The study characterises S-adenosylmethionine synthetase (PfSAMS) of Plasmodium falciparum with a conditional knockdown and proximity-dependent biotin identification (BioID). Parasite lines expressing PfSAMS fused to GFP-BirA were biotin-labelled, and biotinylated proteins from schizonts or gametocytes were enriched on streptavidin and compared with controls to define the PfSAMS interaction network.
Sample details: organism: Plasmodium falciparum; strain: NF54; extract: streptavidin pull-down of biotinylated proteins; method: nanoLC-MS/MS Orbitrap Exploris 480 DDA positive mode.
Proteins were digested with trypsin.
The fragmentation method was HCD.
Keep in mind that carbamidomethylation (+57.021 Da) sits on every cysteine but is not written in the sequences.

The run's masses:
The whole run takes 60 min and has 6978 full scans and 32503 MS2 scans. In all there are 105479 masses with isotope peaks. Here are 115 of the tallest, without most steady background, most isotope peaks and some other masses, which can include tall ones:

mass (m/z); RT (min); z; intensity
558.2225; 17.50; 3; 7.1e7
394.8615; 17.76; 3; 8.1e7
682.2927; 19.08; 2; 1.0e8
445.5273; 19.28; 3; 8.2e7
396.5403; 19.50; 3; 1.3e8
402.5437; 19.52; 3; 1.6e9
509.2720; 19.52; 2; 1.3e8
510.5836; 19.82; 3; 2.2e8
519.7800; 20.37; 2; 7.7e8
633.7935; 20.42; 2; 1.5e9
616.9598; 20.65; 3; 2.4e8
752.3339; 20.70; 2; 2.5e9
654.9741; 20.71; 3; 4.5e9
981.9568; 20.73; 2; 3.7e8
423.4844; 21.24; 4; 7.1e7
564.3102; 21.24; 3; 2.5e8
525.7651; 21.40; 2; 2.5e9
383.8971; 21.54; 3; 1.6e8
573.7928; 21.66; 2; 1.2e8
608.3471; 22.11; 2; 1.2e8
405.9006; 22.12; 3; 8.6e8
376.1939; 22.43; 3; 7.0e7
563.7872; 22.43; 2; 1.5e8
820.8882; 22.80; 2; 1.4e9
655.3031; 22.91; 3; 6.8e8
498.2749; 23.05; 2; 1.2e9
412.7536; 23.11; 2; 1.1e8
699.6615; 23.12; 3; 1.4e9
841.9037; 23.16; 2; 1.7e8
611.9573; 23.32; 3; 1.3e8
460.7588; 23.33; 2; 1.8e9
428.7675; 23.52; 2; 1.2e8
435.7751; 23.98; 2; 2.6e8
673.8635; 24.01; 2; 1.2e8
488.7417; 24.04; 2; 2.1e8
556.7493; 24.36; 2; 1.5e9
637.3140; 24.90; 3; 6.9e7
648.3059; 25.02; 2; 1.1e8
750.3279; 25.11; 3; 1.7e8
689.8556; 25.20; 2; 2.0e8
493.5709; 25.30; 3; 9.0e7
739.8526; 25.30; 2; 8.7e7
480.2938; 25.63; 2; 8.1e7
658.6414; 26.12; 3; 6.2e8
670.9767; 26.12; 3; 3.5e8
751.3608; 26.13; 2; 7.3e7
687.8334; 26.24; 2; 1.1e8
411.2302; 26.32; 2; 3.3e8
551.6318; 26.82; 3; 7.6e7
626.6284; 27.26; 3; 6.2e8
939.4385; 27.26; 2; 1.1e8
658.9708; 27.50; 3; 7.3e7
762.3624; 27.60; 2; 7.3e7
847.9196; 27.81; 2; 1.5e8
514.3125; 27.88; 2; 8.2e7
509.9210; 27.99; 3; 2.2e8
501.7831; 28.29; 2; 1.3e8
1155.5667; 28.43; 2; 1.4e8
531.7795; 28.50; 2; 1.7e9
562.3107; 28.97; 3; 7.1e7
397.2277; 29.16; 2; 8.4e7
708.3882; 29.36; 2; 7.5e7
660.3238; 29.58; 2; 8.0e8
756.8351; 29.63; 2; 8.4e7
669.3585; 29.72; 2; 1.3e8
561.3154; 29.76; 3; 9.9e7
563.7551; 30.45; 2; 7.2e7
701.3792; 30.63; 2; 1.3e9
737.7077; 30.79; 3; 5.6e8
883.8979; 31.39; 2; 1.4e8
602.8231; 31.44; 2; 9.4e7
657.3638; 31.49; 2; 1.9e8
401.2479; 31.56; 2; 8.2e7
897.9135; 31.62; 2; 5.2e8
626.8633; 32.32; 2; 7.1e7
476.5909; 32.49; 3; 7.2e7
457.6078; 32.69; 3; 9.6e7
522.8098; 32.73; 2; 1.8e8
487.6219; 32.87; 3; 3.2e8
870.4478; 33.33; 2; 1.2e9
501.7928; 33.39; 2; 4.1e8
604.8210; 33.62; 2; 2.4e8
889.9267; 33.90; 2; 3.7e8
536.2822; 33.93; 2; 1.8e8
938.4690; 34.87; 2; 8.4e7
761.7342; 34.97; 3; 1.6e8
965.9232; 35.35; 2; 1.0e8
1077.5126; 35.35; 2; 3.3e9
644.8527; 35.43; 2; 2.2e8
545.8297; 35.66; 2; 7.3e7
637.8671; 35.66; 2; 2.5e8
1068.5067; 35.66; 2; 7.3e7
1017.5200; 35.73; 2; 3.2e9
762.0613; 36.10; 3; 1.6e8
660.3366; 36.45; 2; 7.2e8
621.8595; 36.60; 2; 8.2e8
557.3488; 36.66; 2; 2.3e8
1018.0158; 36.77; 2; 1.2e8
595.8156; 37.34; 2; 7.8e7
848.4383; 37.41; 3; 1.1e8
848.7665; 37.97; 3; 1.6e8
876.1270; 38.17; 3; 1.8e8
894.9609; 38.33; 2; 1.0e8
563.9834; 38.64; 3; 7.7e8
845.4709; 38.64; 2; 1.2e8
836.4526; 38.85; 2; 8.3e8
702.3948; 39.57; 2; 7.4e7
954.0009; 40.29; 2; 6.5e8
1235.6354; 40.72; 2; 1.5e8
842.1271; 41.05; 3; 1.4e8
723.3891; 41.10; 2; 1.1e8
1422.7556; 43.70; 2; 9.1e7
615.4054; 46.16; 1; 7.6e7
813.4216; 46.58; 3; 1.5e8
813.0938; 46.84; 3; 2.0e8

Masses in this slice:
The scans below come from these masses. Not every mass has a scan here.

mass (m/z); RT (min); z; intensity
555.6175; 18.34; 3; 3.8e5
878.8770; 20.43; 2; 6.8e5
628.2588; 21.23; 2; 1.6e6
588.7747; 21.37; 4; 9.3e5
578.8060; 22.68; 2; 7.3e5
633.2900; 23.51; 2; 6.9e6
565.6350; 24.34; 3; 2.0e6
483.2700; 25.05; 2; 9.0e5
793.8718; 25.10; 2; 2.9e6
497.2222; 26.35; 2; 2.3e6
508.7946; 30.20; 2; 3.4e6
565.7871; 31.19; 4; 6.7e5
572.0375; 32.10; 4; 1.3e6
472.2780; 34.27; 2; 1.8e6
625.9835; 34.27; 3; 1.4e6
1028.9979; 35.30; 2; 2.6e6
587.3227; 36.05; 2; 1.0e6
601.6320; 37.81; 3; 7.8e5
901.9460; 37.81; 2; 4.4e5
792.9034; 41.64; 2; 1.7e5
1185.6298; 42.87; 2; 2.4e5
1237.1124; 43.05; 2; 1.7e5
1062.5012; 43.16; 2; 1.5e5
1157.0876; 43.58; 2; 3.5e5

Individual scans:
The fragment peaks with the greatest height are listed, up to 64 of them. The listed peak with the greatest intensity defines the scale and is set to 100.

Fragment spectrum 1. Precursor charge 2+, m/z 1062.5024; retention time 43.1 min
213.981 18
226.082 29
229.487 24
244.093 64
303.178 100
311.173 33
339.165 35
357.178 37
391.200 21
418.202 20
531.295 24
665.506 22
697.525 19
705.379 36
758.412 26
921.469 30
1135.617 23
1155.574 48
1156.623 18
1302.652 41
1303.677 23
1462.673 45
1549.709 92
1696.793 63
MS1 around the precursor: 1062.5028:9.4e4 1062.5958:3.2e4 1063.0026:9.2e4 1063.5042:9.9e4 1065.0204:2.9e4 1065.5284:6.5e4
Annotated peaks: 226.082 = b2-H2O, 244.093 = b2, 303.178 = y2, 339.165 = b3-H2O, 357.178 = b3, 391.200 = internal YNI, 418.202 = y3, 531.295 = y4, 758.412 = y6, 921.469 = y7, 1155.574 = y9, 1302.652 = y10, 1462.673 = y11, 1549.709 = y12, 1696.793 = y13
Proposed peptide: ENIAFSCFSFYNIIDQR
Conf.: 0.99
Lower-ranked matches: none close

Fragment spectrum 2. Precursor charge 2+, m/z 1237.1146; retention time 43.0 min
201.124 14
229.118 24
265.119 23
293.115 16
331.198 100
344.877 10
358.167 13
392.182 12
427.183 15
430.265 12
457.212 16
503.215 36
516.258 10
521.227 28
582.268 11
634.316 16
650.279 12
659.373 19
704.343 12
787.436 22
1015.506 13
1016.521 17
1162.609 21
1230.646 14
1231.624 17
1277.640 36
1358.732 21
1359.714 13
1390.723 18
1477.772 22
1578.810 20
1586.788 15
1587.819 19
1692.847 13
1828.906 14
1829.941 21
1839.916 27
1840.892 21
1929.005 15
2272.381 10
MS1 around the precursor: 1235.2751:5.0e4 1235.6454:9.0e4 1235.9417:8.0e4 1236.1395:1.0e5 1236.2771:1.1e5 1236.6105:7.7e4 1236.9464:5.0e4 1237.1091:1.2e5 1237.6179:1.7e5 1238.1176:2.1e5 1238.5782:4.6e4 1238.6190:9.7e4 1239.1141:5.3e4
Annotated peaks: 201.124 = internal SI, 229.118 = internal LD, 265.119 = a2, 293.115 = b2, 331.198 = y3, 392.182 = internal YLD, 430.265 = y4, 503.215 = b4-H2O, 521.227 = b4, 634.316 = b5, 659.373 = y6, 787.436 = y7, 1162.609 = y10, 1277.640 = y11, 1390.723 = y12, 1477.772 = y13, 1578.810 = y14, 1692.847 = y15, 1839.916 = y16
Proposed peptide: EYLDIFNTSIDFDIQTQVPSK
Conf.: 0.99
Lower-ranked matches: none close

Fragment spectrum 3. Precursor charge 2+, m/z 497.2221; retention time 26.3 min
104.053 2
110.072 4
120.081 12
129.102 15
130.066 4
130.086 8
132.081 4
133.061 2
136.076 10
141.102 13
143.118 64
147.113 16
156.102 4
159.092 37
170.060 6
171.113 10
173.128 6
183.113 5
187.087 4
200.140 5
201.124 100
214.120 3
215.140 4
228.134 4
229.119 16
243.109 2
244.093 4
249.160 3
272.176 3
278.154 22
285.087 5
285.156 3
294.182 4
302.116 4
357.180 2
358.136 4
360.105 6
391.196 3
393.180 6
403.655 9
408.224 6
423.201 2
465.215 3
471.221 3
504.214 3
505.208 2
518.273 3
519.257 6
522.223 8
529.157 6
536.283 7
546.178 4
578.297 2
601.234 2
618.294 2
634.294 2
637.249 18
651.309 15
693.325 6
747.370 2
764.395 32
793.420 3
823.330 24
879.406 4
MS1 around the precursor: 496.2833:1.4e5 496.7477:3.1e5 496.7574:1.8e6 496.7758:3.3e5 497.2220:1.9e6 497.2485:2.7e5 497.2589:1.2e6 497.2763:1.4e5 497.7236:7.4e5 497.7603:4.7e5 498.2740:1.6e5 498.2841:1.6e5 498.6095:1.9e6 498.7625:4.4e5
Annotated peaks: 104.053 = immonium M, 129.102 = y1-H2O, 130.086 = y1-NH3, 143.118 = a2, 147.113 = y1, 159.092 = immonium W, 171.113 = b2, 278.154 = y2, 360.105 = internal DED, 393.180 = y3, 403.655 = y6-NH3++, 504.214 = y4-H2O, 522.223 = y4, 637.249 = y5, 823.330 = y6
Proposed peptide: GLWDEDMK
Conf.: 0.99
Lower-ranked matches: none close

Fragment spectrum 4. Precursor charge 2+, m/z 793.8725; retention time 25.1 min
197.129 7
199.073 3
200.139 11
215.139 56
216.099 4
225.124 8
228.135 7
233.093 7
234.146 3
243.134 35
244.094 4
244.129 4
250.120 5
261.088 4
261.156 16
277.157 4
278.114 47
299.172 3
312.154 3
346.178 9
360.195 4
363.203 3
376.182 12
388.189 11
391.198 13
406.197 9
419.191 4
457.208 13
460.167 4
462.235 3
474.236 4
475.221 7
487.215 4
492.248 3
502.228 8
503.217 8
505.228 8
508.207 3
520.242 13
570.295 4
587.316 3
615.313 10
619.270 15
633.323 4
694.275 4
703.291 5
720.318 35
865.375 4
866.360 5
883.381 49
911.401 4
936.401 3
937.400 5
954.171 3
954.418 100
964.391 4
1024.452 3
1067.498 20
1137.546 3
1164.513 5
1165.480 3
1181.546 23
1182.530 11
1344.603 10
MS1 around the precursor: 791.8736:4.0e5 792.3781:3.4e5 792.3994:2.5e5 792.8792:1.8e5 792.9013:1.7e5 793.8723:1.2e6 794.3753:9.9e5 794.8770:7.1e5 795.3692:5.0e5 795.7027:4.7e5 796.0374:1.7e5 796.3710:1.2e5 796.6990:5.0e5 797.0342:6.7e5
Annotated peaks: 200.139 = internal NI-CO, 215.139 = a2, 216.099 = internal TN, 225.124 = b2-H2O, 228.135 = internal NI, 243.134 = b2, 244.094 = internal NE, 244.129 = y2-NH3, 250.120 = internal YN-CO, 261.156 = y2, 277.157 = internal LY, 278.114 = internal YN, 299.172 = internal NIA, 376.182 = y3, 388.189 = b3-H2O, 391.198 = internal LYN, 406.197 = b3, 460.167 = internal TNED, 462.235 = internal YNIA, 487.215 = y4-H2O, 492.248 = a4, 502.228 = b4-H2O, 503.217 = b4-NH3, 505.228 = y4, 508.207 = internal YTNE, 520.242 = b4, 615.313 = b5-H2O, 619.270 = y5, 633.323 = b5, 703.291 = y6-NH3, 720.318 = y6, 865.375 = y7-H2O, 866.360 = y7-NH3, 883.381 = y7, 936.401 = y8-H2O, 937.400 = y8-NH3, 954.418 = y8, 1067.498 = y9, 1164.513 = y10-NH3, 1181.546 = y10, 1344.603 = y11
Proposed peptide: ELYNIAYTNEDNK
Conf.: 0.99
Lower-ranked matches: none close

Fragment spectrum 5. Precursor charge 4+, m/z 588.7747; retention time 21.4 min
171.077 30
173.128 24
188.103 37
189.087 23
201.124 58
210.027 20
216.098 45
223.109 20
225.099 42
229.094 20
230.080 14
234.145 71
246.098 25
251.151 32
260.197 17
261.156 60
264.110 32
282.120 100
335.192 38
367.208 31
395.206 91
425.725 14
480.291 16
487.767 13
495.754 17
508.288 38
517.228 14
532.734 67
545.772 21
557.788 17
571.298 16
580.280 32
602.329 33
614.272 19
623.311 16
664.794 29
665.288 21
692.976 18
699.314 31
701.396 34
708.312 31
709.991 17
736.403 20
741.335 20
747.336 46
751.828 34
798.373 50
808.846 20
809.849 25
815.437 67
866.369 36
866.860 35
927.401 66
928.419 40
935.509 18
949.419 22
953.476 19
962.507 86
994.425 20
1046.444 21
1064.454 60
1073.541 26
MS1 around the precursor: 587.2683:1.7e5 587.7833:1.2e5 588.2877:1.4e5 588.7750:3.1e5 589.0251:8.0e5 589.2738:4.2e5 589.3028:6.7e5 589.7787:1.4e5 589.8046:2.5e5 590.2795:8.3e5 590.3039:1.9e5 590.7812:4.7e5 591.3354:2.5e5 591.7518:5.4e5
Annotated peaks: 234.145 = y2, 264.110 = internal GSH-H2O, 282.120 = internal GSH, 335.192 = y3, 367.208 = a4, 395.206 = b4, 425.725 = b8++, 480.291 = a5, 508.288 = b5, 532.734 = y9++, 614.272 = y10++, 664.794 = y11++, 699.314 = y12-H2O++, 708.312 = y12++, 736.403 = b7, 751.828 = y13++, 798.373 = y7, 808.846 = y14++, 866.369 = y15++, 927.401 = y8, 1046.444 = y9-H2O, 1064.454 = y9
Proposed peptide: IGSHIIDNSSTYHESDNFTSK
Conf.: 0.99
Lower-ranked matches: none close

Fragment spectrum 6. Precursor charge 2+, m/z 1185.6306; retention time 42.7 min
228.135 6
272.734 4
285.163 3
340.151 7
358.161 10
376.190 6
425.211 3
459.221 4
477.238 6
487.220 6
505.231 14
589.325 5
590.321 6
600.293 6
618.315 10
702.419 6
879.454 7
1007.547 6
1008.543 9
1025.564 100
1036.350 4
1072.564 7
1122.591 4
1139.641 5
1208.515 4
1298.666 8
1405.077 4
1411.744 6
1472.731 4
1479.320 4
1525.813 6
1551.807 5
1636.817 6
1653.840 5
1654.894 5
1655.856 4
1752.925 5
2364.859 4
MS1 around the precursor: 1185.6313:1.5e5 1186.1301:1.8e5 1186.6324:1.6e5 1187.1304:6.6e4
Annotated peaks: 228.135 = internal VQ, 340.151 = b3-H2O, 358.161 = b3, 487.220 = b4-H2O, 505.231 = b4, 589.325 = y5, 590.321 = a5, 600.293 = b5-H2O, 618.315 = b5, 702.419 = y6, 1007.547 = y9-H2O, 1008.543 = y9-NH3, 1025.564 = y9, 1072.564 = b9, 1298.666 = y11, 1411.744 = y12, 1525.813 = y13, 1636.817 = y14-NH3, 1653.840 = y14, 1752.925 = y15
Proposed peptide: EIDFIVQNLCIPPEINNTIK
Conf.: 0.99
Lower-ranked matches: none close

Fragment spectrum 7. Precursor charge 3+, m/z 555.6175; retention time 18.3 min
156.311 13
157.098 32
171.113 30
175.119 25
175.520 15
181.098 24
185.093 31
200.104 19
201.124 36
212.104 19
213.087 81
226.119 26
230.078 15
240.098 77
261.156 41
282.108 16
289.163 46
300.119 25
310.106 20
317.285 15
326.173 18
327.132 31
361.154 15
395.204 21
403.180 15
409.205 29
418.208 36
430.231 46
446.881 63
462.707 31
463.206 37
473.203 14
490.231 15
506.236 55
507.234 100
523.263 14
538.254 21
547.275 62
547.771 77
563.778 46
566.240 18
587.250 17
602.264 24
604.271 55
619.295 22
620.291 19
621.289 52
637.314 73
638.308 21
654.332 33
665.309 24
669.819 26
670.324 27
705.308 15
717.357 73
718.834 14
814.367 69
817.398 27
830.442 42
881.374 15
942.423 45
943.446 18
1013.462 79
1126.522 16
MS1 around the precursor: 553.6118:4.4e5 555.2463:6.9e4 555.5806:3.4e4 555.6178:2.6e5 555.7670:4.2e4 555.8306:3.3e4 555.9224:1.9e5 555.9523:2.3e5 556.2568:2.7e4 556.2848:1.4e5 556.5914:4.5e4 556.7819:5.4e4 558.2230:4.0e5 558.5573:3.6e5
Annotated peaks: 171.113 = b2, 261.156 = y2, 409.205 = b8-H2O++, 418.208 = b8++, 473.203 = y4-NH3, 490.231 = y4, 506.236 = b5-NH3, 523.263 = b5, 587.250 = y5-NH3, 604.271 = y5, 619.295 = b6-H2O, 637.314 = b6, 717.357 = y6, 817.398 = b8-H2O, 830.442 = y7
Proposed peptide: GINHTNPTIINNDNK
Conf.: 0.99
Lower-ranked matches: none close

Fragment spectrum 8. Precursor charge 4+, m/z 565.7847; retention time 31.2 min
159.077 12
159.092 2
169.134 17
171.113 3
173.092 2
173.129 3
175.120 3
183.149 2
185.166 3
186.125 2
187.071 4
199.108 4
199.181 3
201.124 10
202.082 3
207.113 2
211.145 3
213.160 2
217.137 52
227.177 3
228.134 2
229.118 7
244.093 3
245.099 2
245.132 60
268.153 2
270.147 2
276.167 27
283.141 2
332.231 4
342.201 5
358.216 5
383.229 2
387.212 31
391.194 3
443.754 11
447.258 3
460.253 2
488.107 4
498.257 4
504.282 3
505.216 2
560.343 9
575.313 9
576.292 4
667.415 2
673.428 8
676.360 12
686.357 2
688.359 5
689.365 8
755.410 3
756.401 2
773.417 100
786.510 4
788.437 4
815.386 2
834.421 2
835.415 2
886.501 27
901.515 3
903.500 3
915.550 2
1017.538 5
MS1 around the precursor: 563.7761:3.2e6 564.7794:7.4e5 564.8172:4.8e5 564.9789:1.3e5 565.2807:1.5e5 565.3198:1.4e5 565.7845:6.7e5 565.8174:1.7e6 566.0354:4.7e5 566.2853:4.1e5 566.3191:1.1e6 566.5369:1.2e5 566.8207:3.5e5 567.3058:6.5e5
Annotated peaks: 159.077 = a2, 187.071 = b2, 332.231 = y3, 447.258 = y4, 560.343 = y5, 673.428 = y6, 786.510 = y7, 915.550 = y8
Proposed peptide: DATNEHAYESLNELILDGKK
Conf.: 0.90
Lower-ranked matches: none close
Probably mixed in: IMLPTAIDTR, charge 2, m/z 565.82; its peaks: 175.120 = y1, 245.132 = b2, 276.167 = y2, 358.216 = b3, 391.194 = y3, 504.282 = y4, 575.313 = y5, 773.417 = y7, 886.501 = y8, 1017.538 = y9

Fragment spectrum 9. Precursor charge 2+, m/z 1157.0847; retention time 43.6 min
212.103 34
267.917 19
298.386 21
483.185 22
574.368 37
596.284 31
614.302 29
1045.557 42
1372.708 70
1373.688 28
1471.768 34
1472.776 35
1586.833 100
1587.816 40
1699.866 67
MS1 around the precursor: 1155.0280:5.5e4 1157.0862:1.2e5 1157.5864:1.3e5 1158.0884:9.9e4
Annotated peaks: 212.103 = b2, 483.185 = b5-H2O, 1045.557 = y9, 1372.708 = y12, 1471.768 = y13, 1472.776 = y13 isotope, 1586.833 = y14, 1699.866 = y15
Proposed peptide: NPDSSILDVNNVENEVSNILK
Conf.: 0.90
Lower-ranked matches: none close

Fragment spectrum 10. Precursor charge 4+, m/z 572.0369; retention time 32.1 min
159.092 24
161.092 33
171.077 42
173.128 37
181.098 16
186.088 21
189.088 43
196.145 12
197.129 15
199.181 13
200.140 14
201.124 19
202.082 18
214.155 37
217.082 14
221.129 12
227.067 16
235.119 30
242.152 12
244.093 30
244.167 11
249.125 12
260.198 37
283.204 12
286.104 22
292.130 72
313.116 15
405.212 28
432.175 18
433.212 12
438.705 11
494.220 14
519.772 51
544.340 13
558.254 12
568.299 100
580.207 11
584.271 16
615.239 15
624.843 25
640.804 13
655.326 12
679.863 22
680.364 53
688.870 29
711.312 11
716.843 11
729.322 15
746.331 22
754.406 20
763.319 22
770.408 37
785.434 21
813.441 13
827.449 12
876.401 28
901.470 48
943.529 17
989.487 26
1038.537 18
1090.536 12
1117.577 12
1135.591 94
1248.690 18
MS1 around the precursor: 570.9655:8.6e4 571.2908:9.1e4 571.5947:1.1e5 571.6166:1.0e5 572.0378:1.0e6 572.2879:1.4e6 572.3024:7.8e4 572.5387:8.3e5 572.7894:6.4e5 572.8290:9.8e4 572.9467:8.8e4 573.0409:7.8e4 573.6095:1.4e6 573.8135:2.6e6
Annotated peaks: 161.092 = a2, 171.077 = b2-H2O, 189.088 = b2, 202.082 = internal SN, 214.155 = internal QL-CO, 217.082 = internal TD, 235.119 = internal PH, 242.152 = internal QL, 244.093 = internal DQ, 260.198 = y2, 286.104 = b3-H2O, 292.130 = internal YQ, 405.212 = internal LYQ, 432.175 = b4, 519.772 = y8++, 568.299 = y9++, 615.239 = b6-H2O, 624.843 = y10++, 679.863 = y11-H2O++, 680.364 = y11-NH3++, 688.870 = y11++, 746.331 = b7, 754.406 = y6, 763.319 = internal PHFDEH, 770.408 = y12++, 901.470 = y7, 1038.537 = y8, 1090.536 = y18-H2O++, 1117.577 = y9-H2O, 1135.591 = y9, 1248.690 = y10
Proposed peptide: STDQSNLYQLPHFDEHLIK
Conf.: 0.99
Lower-ranked matches: none close

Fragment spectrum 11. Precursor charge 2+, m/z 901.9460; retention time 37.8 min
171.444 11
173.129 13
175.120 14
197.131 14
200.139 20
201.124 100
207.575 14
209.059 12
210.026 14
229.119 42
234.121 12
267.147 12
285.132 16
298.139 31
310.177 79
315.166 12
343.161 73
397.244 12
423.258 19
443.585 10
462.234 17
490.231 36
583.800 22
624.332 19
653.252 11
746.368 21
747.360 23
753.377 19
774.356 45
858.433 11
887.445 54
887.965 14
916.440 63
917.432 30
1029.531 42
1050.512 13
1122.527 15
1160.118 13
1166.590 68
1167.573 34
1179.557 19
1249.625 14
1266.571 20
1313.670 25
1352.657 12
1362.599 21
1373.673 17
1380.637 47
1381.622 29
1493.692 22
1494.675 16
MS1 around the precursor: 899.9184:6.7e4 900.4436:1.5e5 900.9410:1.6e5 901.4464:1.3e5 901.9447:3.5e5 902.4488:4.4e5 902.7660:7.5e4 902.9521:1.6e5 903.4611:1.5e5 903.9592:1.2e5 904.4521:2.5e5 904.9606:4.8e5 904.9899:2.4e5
Annotated peaks: 201.124 = a2, 229.119 = b2, 310.177 = y2, 315.166 = a3, 343.161 = b3, 423.258 = y3, 462.234 = a4, 490.231 = b4, 583.800 = y9++, 624.332 = y5, 746.368 = a6, 747.360 = b12++, 753.377 = y6, 774.356 = b6, 887.445 = b7, 916.440 = y7, 1029.531 = y8, 1050.512 = b8, 1166.590 = y9, 1179.557 = b9, 1266.571 = b10, 1313.670 = y10, 1362.599 = b11-H2O, 1380.637 = b11, 1493.692 = b12
Proposed peptide: DINFFHIYESNIYK
Conf.: 0.99
Lower-ranked matches: none close

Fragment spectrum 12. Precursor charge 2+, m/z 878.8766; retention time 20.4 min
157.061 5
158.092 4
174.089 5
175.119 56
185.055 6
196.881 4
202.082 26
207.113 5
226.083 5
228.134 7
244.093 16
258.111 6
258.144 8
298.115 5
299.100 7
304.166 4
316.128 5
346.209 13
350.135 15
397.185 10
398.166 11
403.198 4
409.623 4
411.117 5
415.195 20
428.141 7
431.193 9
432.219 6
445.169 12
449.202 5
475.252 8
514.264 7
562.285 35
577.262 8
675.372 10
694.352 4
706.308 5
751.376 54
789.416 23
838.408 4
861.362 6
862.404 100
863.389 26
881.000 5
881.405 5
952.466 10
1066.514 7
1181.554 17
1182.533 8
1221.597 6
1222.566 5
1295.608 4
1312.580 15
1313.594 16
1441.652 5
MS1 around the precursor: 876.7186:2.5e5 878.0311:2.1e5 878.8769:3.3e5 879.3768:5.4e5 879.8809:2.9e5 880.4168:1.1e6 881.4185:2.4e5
Annotated peaks: 174.089 = a2, 185.055 = b2-NH3, 202.082 = b2, 258.144 = y2-NH3, 298.115 = b3-H2O, 299.100 = b3-NH3, 316.128 = b3, 346.209 = y3, 428.141 = b4-NH3, 445.169 = b4, 475.252 = y4, 562.285 = y5, 675.372 = y6, 789.416 = y7, 952.466 = y8, 1066.514 = y9, 1181.554 = y10, 1312.580 = y11, 1313.594 = y11 isotope, 1441.652 = y12
Proposed peptide: NSNEMDNYNISEAQK
Conf.: 0.99
Lower-ranked matches: none close

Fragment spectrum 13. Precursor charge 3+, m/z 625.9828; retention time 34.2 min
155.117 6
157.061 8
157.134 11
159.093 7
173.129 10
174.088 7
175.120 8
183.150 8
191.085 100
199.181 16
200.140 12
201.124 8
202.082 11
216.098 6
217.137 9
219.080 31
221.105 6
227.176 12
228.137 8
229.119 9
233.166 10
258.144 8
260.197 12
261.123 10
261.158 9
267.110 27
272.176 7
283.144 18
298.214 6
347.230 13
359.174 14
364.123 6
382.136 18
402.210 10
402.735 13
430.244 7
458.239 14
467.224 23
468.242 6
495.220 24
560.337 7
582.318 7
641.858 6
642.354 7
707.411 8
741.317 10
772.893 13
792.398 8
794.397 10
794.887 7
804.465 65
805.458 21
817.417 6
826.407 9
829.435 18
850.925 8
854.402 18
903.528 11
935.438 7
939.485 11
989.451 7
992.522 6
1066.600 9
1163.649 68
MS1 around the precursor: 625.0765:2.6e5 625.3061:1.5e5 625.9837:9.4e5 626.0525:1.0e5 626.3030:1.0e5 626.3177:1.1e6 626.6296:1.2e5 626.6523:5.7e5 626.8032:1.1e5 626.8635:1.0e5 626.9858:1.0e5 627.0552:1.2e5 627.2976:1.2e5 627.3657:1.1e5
Annotated peaks: 173.129 = internal SI-CO, 191.085 = a2, 201.124 = internal SI, 219.080 = b2, 229.119 = internal ID, 260.197 = y2, 261.123 = internal PY, 267.110 = internal EH, 347.230 = y3, 359.174 = internal PFN, 364.123 = internal DEH-H2O, 382.136 = internal DEH, 402.735 = y7++, 458.239 = internal VPFN, 495.220 = internal IDEH, 560.337 = y5, 641.858 = y11-H2O++, 642.354 = y11-H2O++ isotope, 707.411 = y6, 772.893 = y13++, 804.465 = y7, 829.435 = y14++, 903.528 = y8, 1066.600 = y9, 1163.649 = y10
Proposed peptide: SMIDEHPYVPFNVSIK
Conf.: 0.99
Lower-ranked matches: none close

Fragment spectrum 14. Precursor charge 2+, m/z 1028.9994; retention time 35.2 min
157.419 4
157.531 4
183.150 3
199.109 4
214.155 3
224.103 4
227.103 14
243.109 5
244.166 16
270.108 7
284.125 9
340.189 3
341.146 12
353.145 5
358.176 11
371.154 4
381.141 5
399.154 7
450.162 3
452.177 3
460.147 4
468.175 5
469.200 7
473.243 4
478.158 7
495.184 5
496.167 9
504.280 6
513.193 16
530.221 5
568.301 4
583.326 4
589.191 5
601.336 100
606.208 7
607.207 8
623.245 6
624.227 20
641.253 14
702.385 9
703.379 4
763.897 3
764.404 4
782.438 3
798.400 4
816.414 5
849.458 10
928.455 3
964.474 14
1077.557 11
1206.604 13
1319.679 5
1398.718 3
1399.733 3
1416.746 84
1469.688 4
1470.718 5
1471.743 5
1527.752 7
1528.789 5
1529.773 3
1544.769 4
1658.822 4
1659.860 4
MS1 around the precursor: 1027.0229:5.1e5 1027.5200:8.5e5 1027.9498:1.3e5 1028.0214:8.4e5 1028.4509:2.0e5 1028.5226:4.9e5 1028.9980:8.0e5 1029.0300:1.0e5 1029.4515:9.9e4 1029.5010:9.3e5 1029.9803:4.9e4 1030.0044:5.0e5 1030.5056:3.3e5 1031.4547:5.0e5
Annotated peaks: 199.109 = internal TP, 227.103 = internal PE, 243.109 = internal NQ, 244.166 = y2, 270.108 = b3, 284.125 = internal GPE, 340.189 = internal PIE, 341.146 = internal PEN, 358.176 = internal PPY, 371.154 = a4, 381.141 = b4-H2O, 399.154 = b4, 469.200 = internal PENQ, 495.184 = b5-H2O, 496.167 = b5-NH3, 504.280 = y4, 513.193 = b5, 568.301 = internal PIEID, 601.336 = y5, 623.245 = b6-H2O, 624.227 = b6-NH3, 641.253 = b6, 702.385 = y6, 763.897 = y13-H2O++, 764.404 = y13-NH3++, 849.458 = y7, 964.474 = y8, 1077.557 = y9, 1206.604 = y10, 1319.679 = y11, 1398.718 = y12-H2O, 1399.733 = y12-NH3, 1416.746 = y12, 1527.752 = y13-NH3, 1544.769 = y13, 1658.822 = y14
Proposed peptide: DGPENQPIEIDFTPPYPK
Conf.: 0.99
Lower-ranked matches: none close

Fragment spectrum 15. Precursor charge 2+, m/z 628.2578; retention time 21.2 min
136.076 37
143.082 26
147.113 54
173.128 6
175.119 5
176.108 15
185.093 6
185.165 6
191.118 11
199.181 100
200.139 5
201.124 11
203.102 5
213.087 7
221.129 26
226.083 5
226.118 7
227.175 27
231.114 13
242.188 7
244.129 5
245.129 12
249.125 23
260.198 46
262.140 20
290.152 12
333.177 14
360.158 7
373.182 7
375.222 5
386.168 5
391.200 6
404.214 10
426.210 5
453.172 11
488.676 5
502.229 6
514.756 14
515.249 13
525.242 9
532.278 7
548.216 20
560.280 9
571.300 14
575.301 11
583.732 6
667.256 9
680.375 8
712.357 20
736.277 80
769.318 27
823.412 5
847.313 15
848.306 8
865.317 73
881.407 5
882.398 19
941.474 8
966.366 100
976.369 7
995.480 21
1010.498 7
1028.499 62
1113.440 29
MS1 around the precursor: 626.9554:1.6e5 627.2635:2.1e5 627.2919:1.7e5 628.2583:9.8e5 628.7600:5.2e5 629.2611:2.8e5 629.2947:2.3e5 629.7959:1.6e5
Annotated peaks: no ion series assigned
Proposed peptide: no reliable match

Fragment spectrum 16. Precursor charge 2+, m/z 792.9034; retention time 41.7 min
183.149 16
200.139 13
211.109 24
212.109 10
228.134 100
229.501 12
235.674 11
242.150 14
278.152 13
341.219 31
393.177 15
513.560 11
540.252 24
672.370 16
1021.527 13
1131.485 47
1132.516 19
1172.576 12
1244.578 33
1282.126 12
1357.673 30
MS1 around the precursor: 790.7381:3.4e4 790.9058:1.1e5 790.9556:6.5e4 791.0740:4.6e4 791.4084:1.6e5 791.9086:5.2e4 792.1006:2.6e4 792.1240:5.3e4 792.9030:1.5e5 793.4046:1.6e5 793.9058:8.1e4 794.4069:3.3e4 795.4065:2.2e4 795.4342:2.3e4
Annotated peaks: 200.139 = a2, 211.109 = b2-NH3, 228.134 = b2, 242.150 = internal QL, 278.152 = y2, 341.219 = b3, 393.177 = y3, 540.252 = y4, 1131.485 = y9, 1244.578 = y10, 1357.673 = y11
Proposed peptide: VQLLGCNFIFDMK
Conf.: 0.99
Lower-ranked matches: none close

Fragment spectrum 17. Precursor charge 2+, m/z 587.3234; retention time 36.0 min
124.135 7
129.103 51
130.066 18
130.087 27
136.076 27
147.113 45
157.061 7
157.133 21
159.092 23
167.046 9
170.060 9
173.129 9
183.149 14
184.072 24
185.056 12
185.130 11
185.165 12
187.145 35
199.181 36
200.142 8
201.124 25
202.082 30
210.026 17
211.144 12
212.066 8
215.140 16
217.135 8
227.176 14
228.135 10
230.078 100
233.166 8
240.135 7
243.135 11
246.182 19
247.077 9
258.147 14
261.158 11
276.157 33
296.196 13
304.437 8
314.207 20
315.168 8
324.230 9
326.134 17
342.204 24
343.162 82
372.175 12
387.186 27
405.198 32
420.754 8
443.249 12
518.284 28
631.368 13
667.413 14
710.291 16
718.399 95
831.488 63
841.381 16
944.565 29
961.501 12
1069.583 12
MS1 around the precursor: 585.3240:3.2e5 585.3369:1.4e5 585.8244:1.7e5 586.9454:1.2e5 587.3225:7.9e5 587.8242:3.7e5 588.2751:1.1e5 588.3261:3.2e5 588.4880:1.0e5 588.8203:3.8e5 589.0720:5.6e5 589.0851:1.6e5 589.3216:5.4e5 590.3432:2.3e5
Annotated peaks: 129.103 = y1-H2O, 130.087 = y1-NH3, 147.113 = y1, 173.129 = internal LS-CO, 199.181 = internal LL-CO, 201.124 = internal LS, 202.082 = a2, 212.066 = b2-H2O, 215.140 = internal IE-CO, 227.176 = internal LL, 230.078 = b2, 243.135 = internal IE, 258.147 = y2-H2O, 276.157 = y2, 296.196 = internal LLS-H2O, 314.207 = internal LLS, 315.168 = a3, 326.134 = b3-NH3, 342.204 = internal DLL, 343.162 = b3, 372.175 = internal IEE, 387.186 = y3-H2O, 405.198 = y3, 443.249 = internal SIIE, 518.284 = y4, 631.368 = y5, 718.399 = y6, 831.488 = y7, 944.565 = y8
Proposed peptide: NDLLSIIEEK
Conf.: 0.99
Lower-ranked matches: none close

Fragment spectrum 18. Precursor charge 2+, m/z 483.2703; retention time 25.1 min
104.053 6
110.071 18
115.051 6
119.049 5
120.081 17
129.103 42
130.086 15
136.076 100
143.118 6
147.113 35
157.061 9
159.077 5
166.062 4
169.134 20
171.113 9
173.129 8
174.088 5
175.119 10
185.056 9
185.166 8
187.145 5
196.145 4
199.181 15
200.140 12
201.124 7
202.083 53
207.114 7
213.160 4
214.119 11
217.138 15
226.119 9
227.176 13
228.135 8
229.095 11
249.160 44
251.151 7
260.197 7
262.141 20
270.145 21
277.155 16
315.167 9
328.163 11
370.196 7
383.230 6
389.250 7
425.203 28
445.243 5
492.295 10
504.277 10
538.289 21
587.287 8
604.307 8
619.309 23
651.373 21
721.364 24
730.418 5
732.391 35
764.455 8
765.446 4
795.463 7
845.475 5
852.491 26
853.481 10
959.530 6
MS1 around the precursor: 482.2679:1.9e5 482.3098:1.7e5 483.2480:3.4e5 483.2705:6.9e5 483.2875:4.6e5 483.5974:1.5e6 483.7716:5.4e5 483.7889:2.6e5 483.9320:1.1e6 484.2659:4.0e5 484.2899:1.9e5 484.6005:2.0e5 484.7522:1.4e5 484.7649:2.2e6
Annotated peaks: 129.103 = y1-H2O, 130.086 = y1-NH3, 136.076 = immonium Y, 147.113 = y1, 174.088 = a2, 185.056 = b2-NH3, 202.083 = b2, 262.141 = y2, 315.167 = b3, 425.203 = y3, 538.289 = y4, 651.373 = y5, 764.455 = y6
Proposed peptide: SNILIYDK
Conf.: 0.99
Lower-ranked matches: none close
Probably mixed in: YIVNNIIDDNKK, charge 3, m/z 483.60; its peaks: 277.155 = b2, 389.250 = y3, 504.277 = y4, 604.307 = b5, 619.309 = y5, 732.391 = y6, 845.475 = y7

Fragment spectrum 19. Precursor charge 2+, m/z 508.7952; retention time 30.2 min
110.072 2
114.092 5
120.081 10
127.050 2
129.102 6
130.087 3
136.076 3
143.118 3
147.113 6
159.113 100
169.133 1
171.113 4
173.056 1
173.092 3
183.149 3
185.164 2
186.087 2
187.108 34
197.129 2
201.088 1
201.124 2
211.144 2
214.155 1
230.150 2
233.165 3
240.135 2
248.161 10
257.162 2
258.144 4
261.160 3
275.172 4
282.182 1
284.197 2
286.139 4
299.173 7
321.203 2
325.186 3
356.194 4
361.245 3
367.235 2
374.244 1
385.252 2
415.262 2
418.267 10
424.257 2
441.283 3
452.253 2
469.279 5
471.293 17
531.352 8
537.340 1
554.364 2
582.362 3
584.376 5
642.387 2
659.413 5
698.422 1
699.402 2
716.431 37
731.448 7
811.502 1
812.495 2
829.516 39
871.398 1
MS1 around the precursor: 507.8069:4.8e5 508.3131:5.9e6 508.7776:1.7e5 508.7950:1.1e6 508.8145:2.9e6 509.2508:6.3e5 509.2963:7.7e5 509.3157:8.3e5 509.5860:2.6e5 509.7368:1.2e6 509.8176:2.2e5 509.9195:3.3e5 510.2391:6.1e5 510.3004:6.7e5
Annotated peaks: 120.081 = immonium F, 129.102 = y1-H2O, 130.087 = y1-NH3, 147.113 = y1, 173.056 = b2, 257.162 = y2-H2O, 258.144 = a3, 275.172 = y2, 286.139 = b3, 374.244 = y3, 471.293 = y4, 584.376 = y5, 731.448 = y6
Proposed peptide: GDIFLPVQK
Conf.: 0.99
Lower-ranked matches: none close
Probably mixed in: SVLGQLGITK, charge 2, m/z 508.31; its peaks: 187.108 = b2, 248.161 = y2, 361.245 = y3, 418.267 = y4, 531.352 = y5, 659.413 = y6, 716.431 = y7, 829.516 = y8

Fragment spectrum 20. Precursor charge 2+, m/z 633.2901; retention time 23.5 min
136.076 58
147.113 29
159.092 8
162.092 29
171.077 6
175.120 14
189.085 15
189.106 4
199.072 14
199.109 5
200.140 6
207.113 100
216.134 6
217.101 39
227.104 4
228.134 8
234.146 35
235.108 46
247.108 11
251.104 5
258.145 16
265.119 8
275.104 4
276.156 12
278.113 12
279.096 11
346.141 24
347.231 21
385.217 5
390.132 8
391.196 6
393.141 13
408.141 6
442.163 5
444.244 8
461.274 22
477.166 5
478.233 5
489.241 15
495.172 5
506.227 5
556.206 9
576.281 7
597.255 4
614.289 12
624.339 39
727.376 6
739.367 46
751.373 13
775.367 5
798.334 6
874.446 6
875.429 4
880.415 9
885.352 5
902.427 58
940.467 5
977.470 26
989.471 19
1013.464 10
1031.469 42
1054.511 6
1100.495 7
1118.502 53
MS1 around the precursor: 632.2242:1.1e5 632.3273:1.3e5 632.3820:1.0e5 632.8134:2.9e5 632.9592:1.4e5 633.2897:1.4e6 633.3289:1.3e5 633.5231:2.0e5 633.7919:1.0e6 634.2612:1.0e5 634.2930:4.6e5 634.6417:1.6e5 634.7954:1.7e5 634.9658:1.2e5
Annotated peaks: 136.076 = immonium Y, 147.113 = y1, 200.140 = internal NL-CO, 207.113 = a2, 216.134 = y2-H2O, 217.101 = b2-H2O, 228.134 = internal NL, 234.146 = y2, 235.108 = b2, 251.104 = internal YD-CO, 278.113 = internal YN, 279.096 = internal YD, 346.141 = b3-H2O, 347.231 = y3, 390.132 = internal EYD-H2O, 391.196 = internal YNL, 393.141 = internal DYN, 408.141 = internal EYD, 442.163 = internal YDY, 444.244 = y4-NH3, 461.274 = y4, 478.233 = internal YNLS, 495.172 = internal SEYD, 506.227 = internal DYNL, 556.206 = internal YDYN, 624.339 = y5, 739.367 = y6, 902.427 = y7, 1013.464 = y8-H2O, 1031.469 = y8, 1100.495 = y9-H2O, 1118.502 = y9
Proposed peptide: FSEYDYNLSK
Conf.: 0.99
Lower-ranked matches: none close
Probably mixed in: RIDNDLFDEK, charge 2, m/z 632.81; its peaks: 276.156 = y2, 614.289 = b5, 727.376 = b6, 874.446 = b7, 989.471 = b8

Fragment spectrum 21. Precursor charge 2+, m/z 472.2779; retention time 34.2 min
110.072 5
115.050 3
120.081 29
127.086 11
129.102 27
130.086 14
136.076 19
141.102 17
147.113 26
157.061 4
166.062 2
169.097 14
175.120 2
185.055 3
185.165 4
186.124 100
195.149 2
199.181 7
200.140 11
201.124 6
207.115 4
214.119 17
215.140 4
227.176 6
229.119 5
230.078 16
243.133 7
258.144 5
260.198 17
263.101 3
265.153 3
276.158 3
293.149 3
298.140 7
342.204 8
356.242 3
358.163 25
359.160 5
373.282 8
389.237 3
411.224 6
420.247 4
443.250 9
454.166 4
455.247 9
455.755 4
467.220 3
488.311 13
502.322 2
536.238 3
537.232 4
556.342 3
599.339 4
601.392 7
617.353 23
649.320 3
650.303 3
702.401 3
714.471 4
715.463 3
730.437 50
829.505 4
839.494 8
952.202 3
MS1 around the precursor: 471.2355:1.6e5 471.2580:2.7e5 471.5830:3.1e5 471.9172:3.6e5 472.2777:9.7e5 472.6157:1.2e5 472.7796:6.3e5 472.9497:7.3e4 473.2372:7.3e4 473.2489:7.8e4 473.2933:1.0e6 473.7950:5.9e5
Annotated peaks: 129.102 = y1-H2O, 130.086 = y1-NH3, 147.113 = y1, 186.124 = a2, 199.181 = internal LI-CO, 201.124 = internal DL-CO, 214.119 = b2, 215.140 = internal LE-CO, 227.176 = internal LI, 229.119 = internal DL, 243.133 = internal LE, 260.198 = y2, 342.204 = internal VLE, 358.163 = internal LED, 373.282 = y3, 488.311 = y4, 599.339 = y5-H2O, 617.353 = y5, 730.437 = y6, 829.505 = y7
Proposed peptide: NVLEDLIK
Conf.: 0.98
Lower-ranked matches: none close

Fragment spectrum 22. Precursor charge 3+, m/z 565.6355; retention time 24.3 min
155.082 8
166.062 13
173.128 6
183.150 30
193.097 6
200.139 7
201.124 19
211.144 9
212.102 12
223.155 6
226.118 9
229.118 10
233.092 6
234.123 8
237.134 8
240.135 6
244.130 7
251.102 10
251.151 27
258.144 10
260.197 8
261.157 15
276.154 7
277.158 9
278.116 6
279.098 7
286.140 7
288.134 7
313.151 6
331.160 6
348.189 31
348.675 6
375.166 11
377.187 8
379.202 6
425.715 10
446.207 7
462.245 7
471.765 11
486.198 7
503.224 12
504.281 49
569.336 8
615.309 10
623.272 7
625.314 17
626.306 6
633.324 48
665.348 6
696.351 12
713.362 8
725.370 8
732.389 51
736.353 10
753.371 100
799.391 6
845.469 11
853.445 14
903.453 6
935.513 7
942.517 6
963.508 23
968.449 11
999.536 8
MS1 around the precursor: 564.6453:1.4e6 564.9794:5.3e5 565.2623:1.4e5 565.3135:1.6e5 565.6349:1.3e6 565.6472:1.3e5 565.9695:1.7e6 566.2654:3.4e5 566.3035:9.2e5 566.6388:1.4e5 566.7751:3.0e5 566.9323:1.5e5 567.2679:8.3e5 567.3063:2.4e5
Annotated peaks: 155.082 = internal GP, 183.150 = internal PI-CO, 201.124 = internal VE-CO, 211.144 = internal PI, 212.102 = internal PN, 223.155 = a2, 226.118 = internal AGP, 229.118 = internal VE, 244.130 = y2-NH3, 251.151 = b2, 261.157 = y2, 278.116 = internal NY, 286.140 = internal VEG, 331.160 = y3-NH3, 348.189 = y3, 348.675 = b6++, 375.166 = internal PNY, 377.187 = b7++, 425.715 = b8++, 446.207 = internal PNYA, 462.245 = b4, 471.765 = y9++, 503.224 = internal PNYAG, 504.281 = y5, 615.309 = y6-H2O, 625.314 = b5, 633.324 = y6, 665.348 = b13-H2O++, 696.351 = b6, 725.370 = a7, 732.389 = y7, 736.353 = b7-NH3, 753.371 = b7, 845.469 = y8, 935.513 = a9, 942.517 = y9, 963.508 = b9, 999.536 = y10
Proposed peptide: IHPNYAGPIVEGVSNK
Conf.: 0.99
Lower-ranked matches: none close

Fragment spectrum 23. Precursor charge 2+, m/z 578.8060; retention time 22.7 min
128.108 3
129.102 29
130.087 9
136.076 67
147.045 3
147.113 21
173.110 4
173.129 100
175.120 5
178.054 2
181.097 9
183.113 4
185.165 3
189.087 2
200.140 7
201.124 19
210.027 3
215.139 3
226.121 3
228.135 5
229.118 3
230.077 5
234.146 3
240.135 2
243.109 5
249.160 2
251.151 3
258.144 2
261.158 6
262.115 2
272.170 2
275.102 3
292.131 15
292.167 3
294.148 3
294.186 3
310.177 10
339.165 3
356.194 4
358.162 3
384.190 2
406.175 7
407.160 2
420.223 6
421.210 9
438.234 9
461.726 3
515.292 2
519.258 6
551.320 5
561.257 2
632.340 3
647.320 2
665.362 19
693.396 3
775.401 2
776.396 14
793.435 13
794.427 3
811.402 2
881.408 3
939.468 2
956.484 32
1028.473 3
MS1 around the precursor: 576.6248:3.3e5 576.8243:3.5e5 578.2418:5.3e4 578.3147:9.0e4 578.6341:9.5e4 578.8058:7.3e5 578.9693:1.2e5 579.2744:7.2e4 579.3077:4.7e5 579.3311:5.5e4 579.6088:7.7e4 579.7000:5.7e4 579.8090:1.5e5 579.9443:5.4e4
Annotated peaks: 129.102 = y1-H2O, 130.087 = y1-NH3, 136.076 = immonium Y, 147.113 = y1, 173.129 = a2, 183.113 = b2-H2O, 200.140 = internal NI-CO, 201.124 = b2, 228.135 = internal NI, 243.109 = internal QN, 292.131 = internal YQ, 292.167 = y2-H2O, 310.177 = y2, 356.194 = internal QNI, 406.175 = internal YQN, 420.223 = y3-H2O, 421.210 = y3-NH3, 438.234 = y3, 519.258 = internal IYQN, 551.320 = y4, 665.362 = y5, 776.396 = y6-NH3, 956.484 = y7
Proposed peptide: SIYQNIQYK
Conf.: 0.99
Lower-ranked matches: none close

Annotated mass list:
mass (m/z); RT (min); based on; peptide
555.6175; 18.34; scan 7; GINHTNPTIINNDNK
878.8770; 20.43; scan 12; NSNEMDNYNISEAQK
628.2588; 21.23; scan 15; no label
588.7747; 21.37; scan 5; IGSHIIDNSSTYHESDNFTSK
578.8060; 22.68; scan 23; SIYQNIQYK
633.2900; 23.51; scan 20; FSEYDYNLSK
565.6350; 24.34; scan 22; IHPNYAGPIVEGVSNK
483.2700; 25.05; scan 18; SNILIYDK
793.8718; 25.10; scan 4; ELYNIAYTNEDNK
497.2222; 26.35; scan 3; GLWDEDMK
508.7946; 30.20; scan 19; GDIFLPVQK
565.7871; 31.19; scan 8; DATNEHAYESLNELILDGKK
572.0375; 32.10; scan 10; STDQSNLYQLPHFDEHLIK
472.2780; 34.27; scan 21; NVLEDLIK
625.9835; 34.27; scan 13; SMIDEHPYVPFNVSIK
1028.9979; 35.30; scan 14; DGPENQPIEIDFTPPYPK
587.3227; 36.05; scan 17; NDLLSIIEEK
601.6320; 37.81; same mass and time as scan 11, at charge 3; DINFFHIYESNIYK
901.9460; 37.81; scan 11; DINFFHIYESNIYK
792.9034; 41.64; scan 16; VQLLGCNFIFDMK
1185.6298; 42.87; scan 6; EIDFIVQNLCIPPEINNTIK
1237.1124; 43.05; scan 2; EYLDIFNTSIDFDIQTQVPSK
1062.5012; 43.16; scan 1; ENIAFSCFSFYNIIDQR
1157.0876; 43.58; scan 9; NPDSSILDVNNVENEVSNILK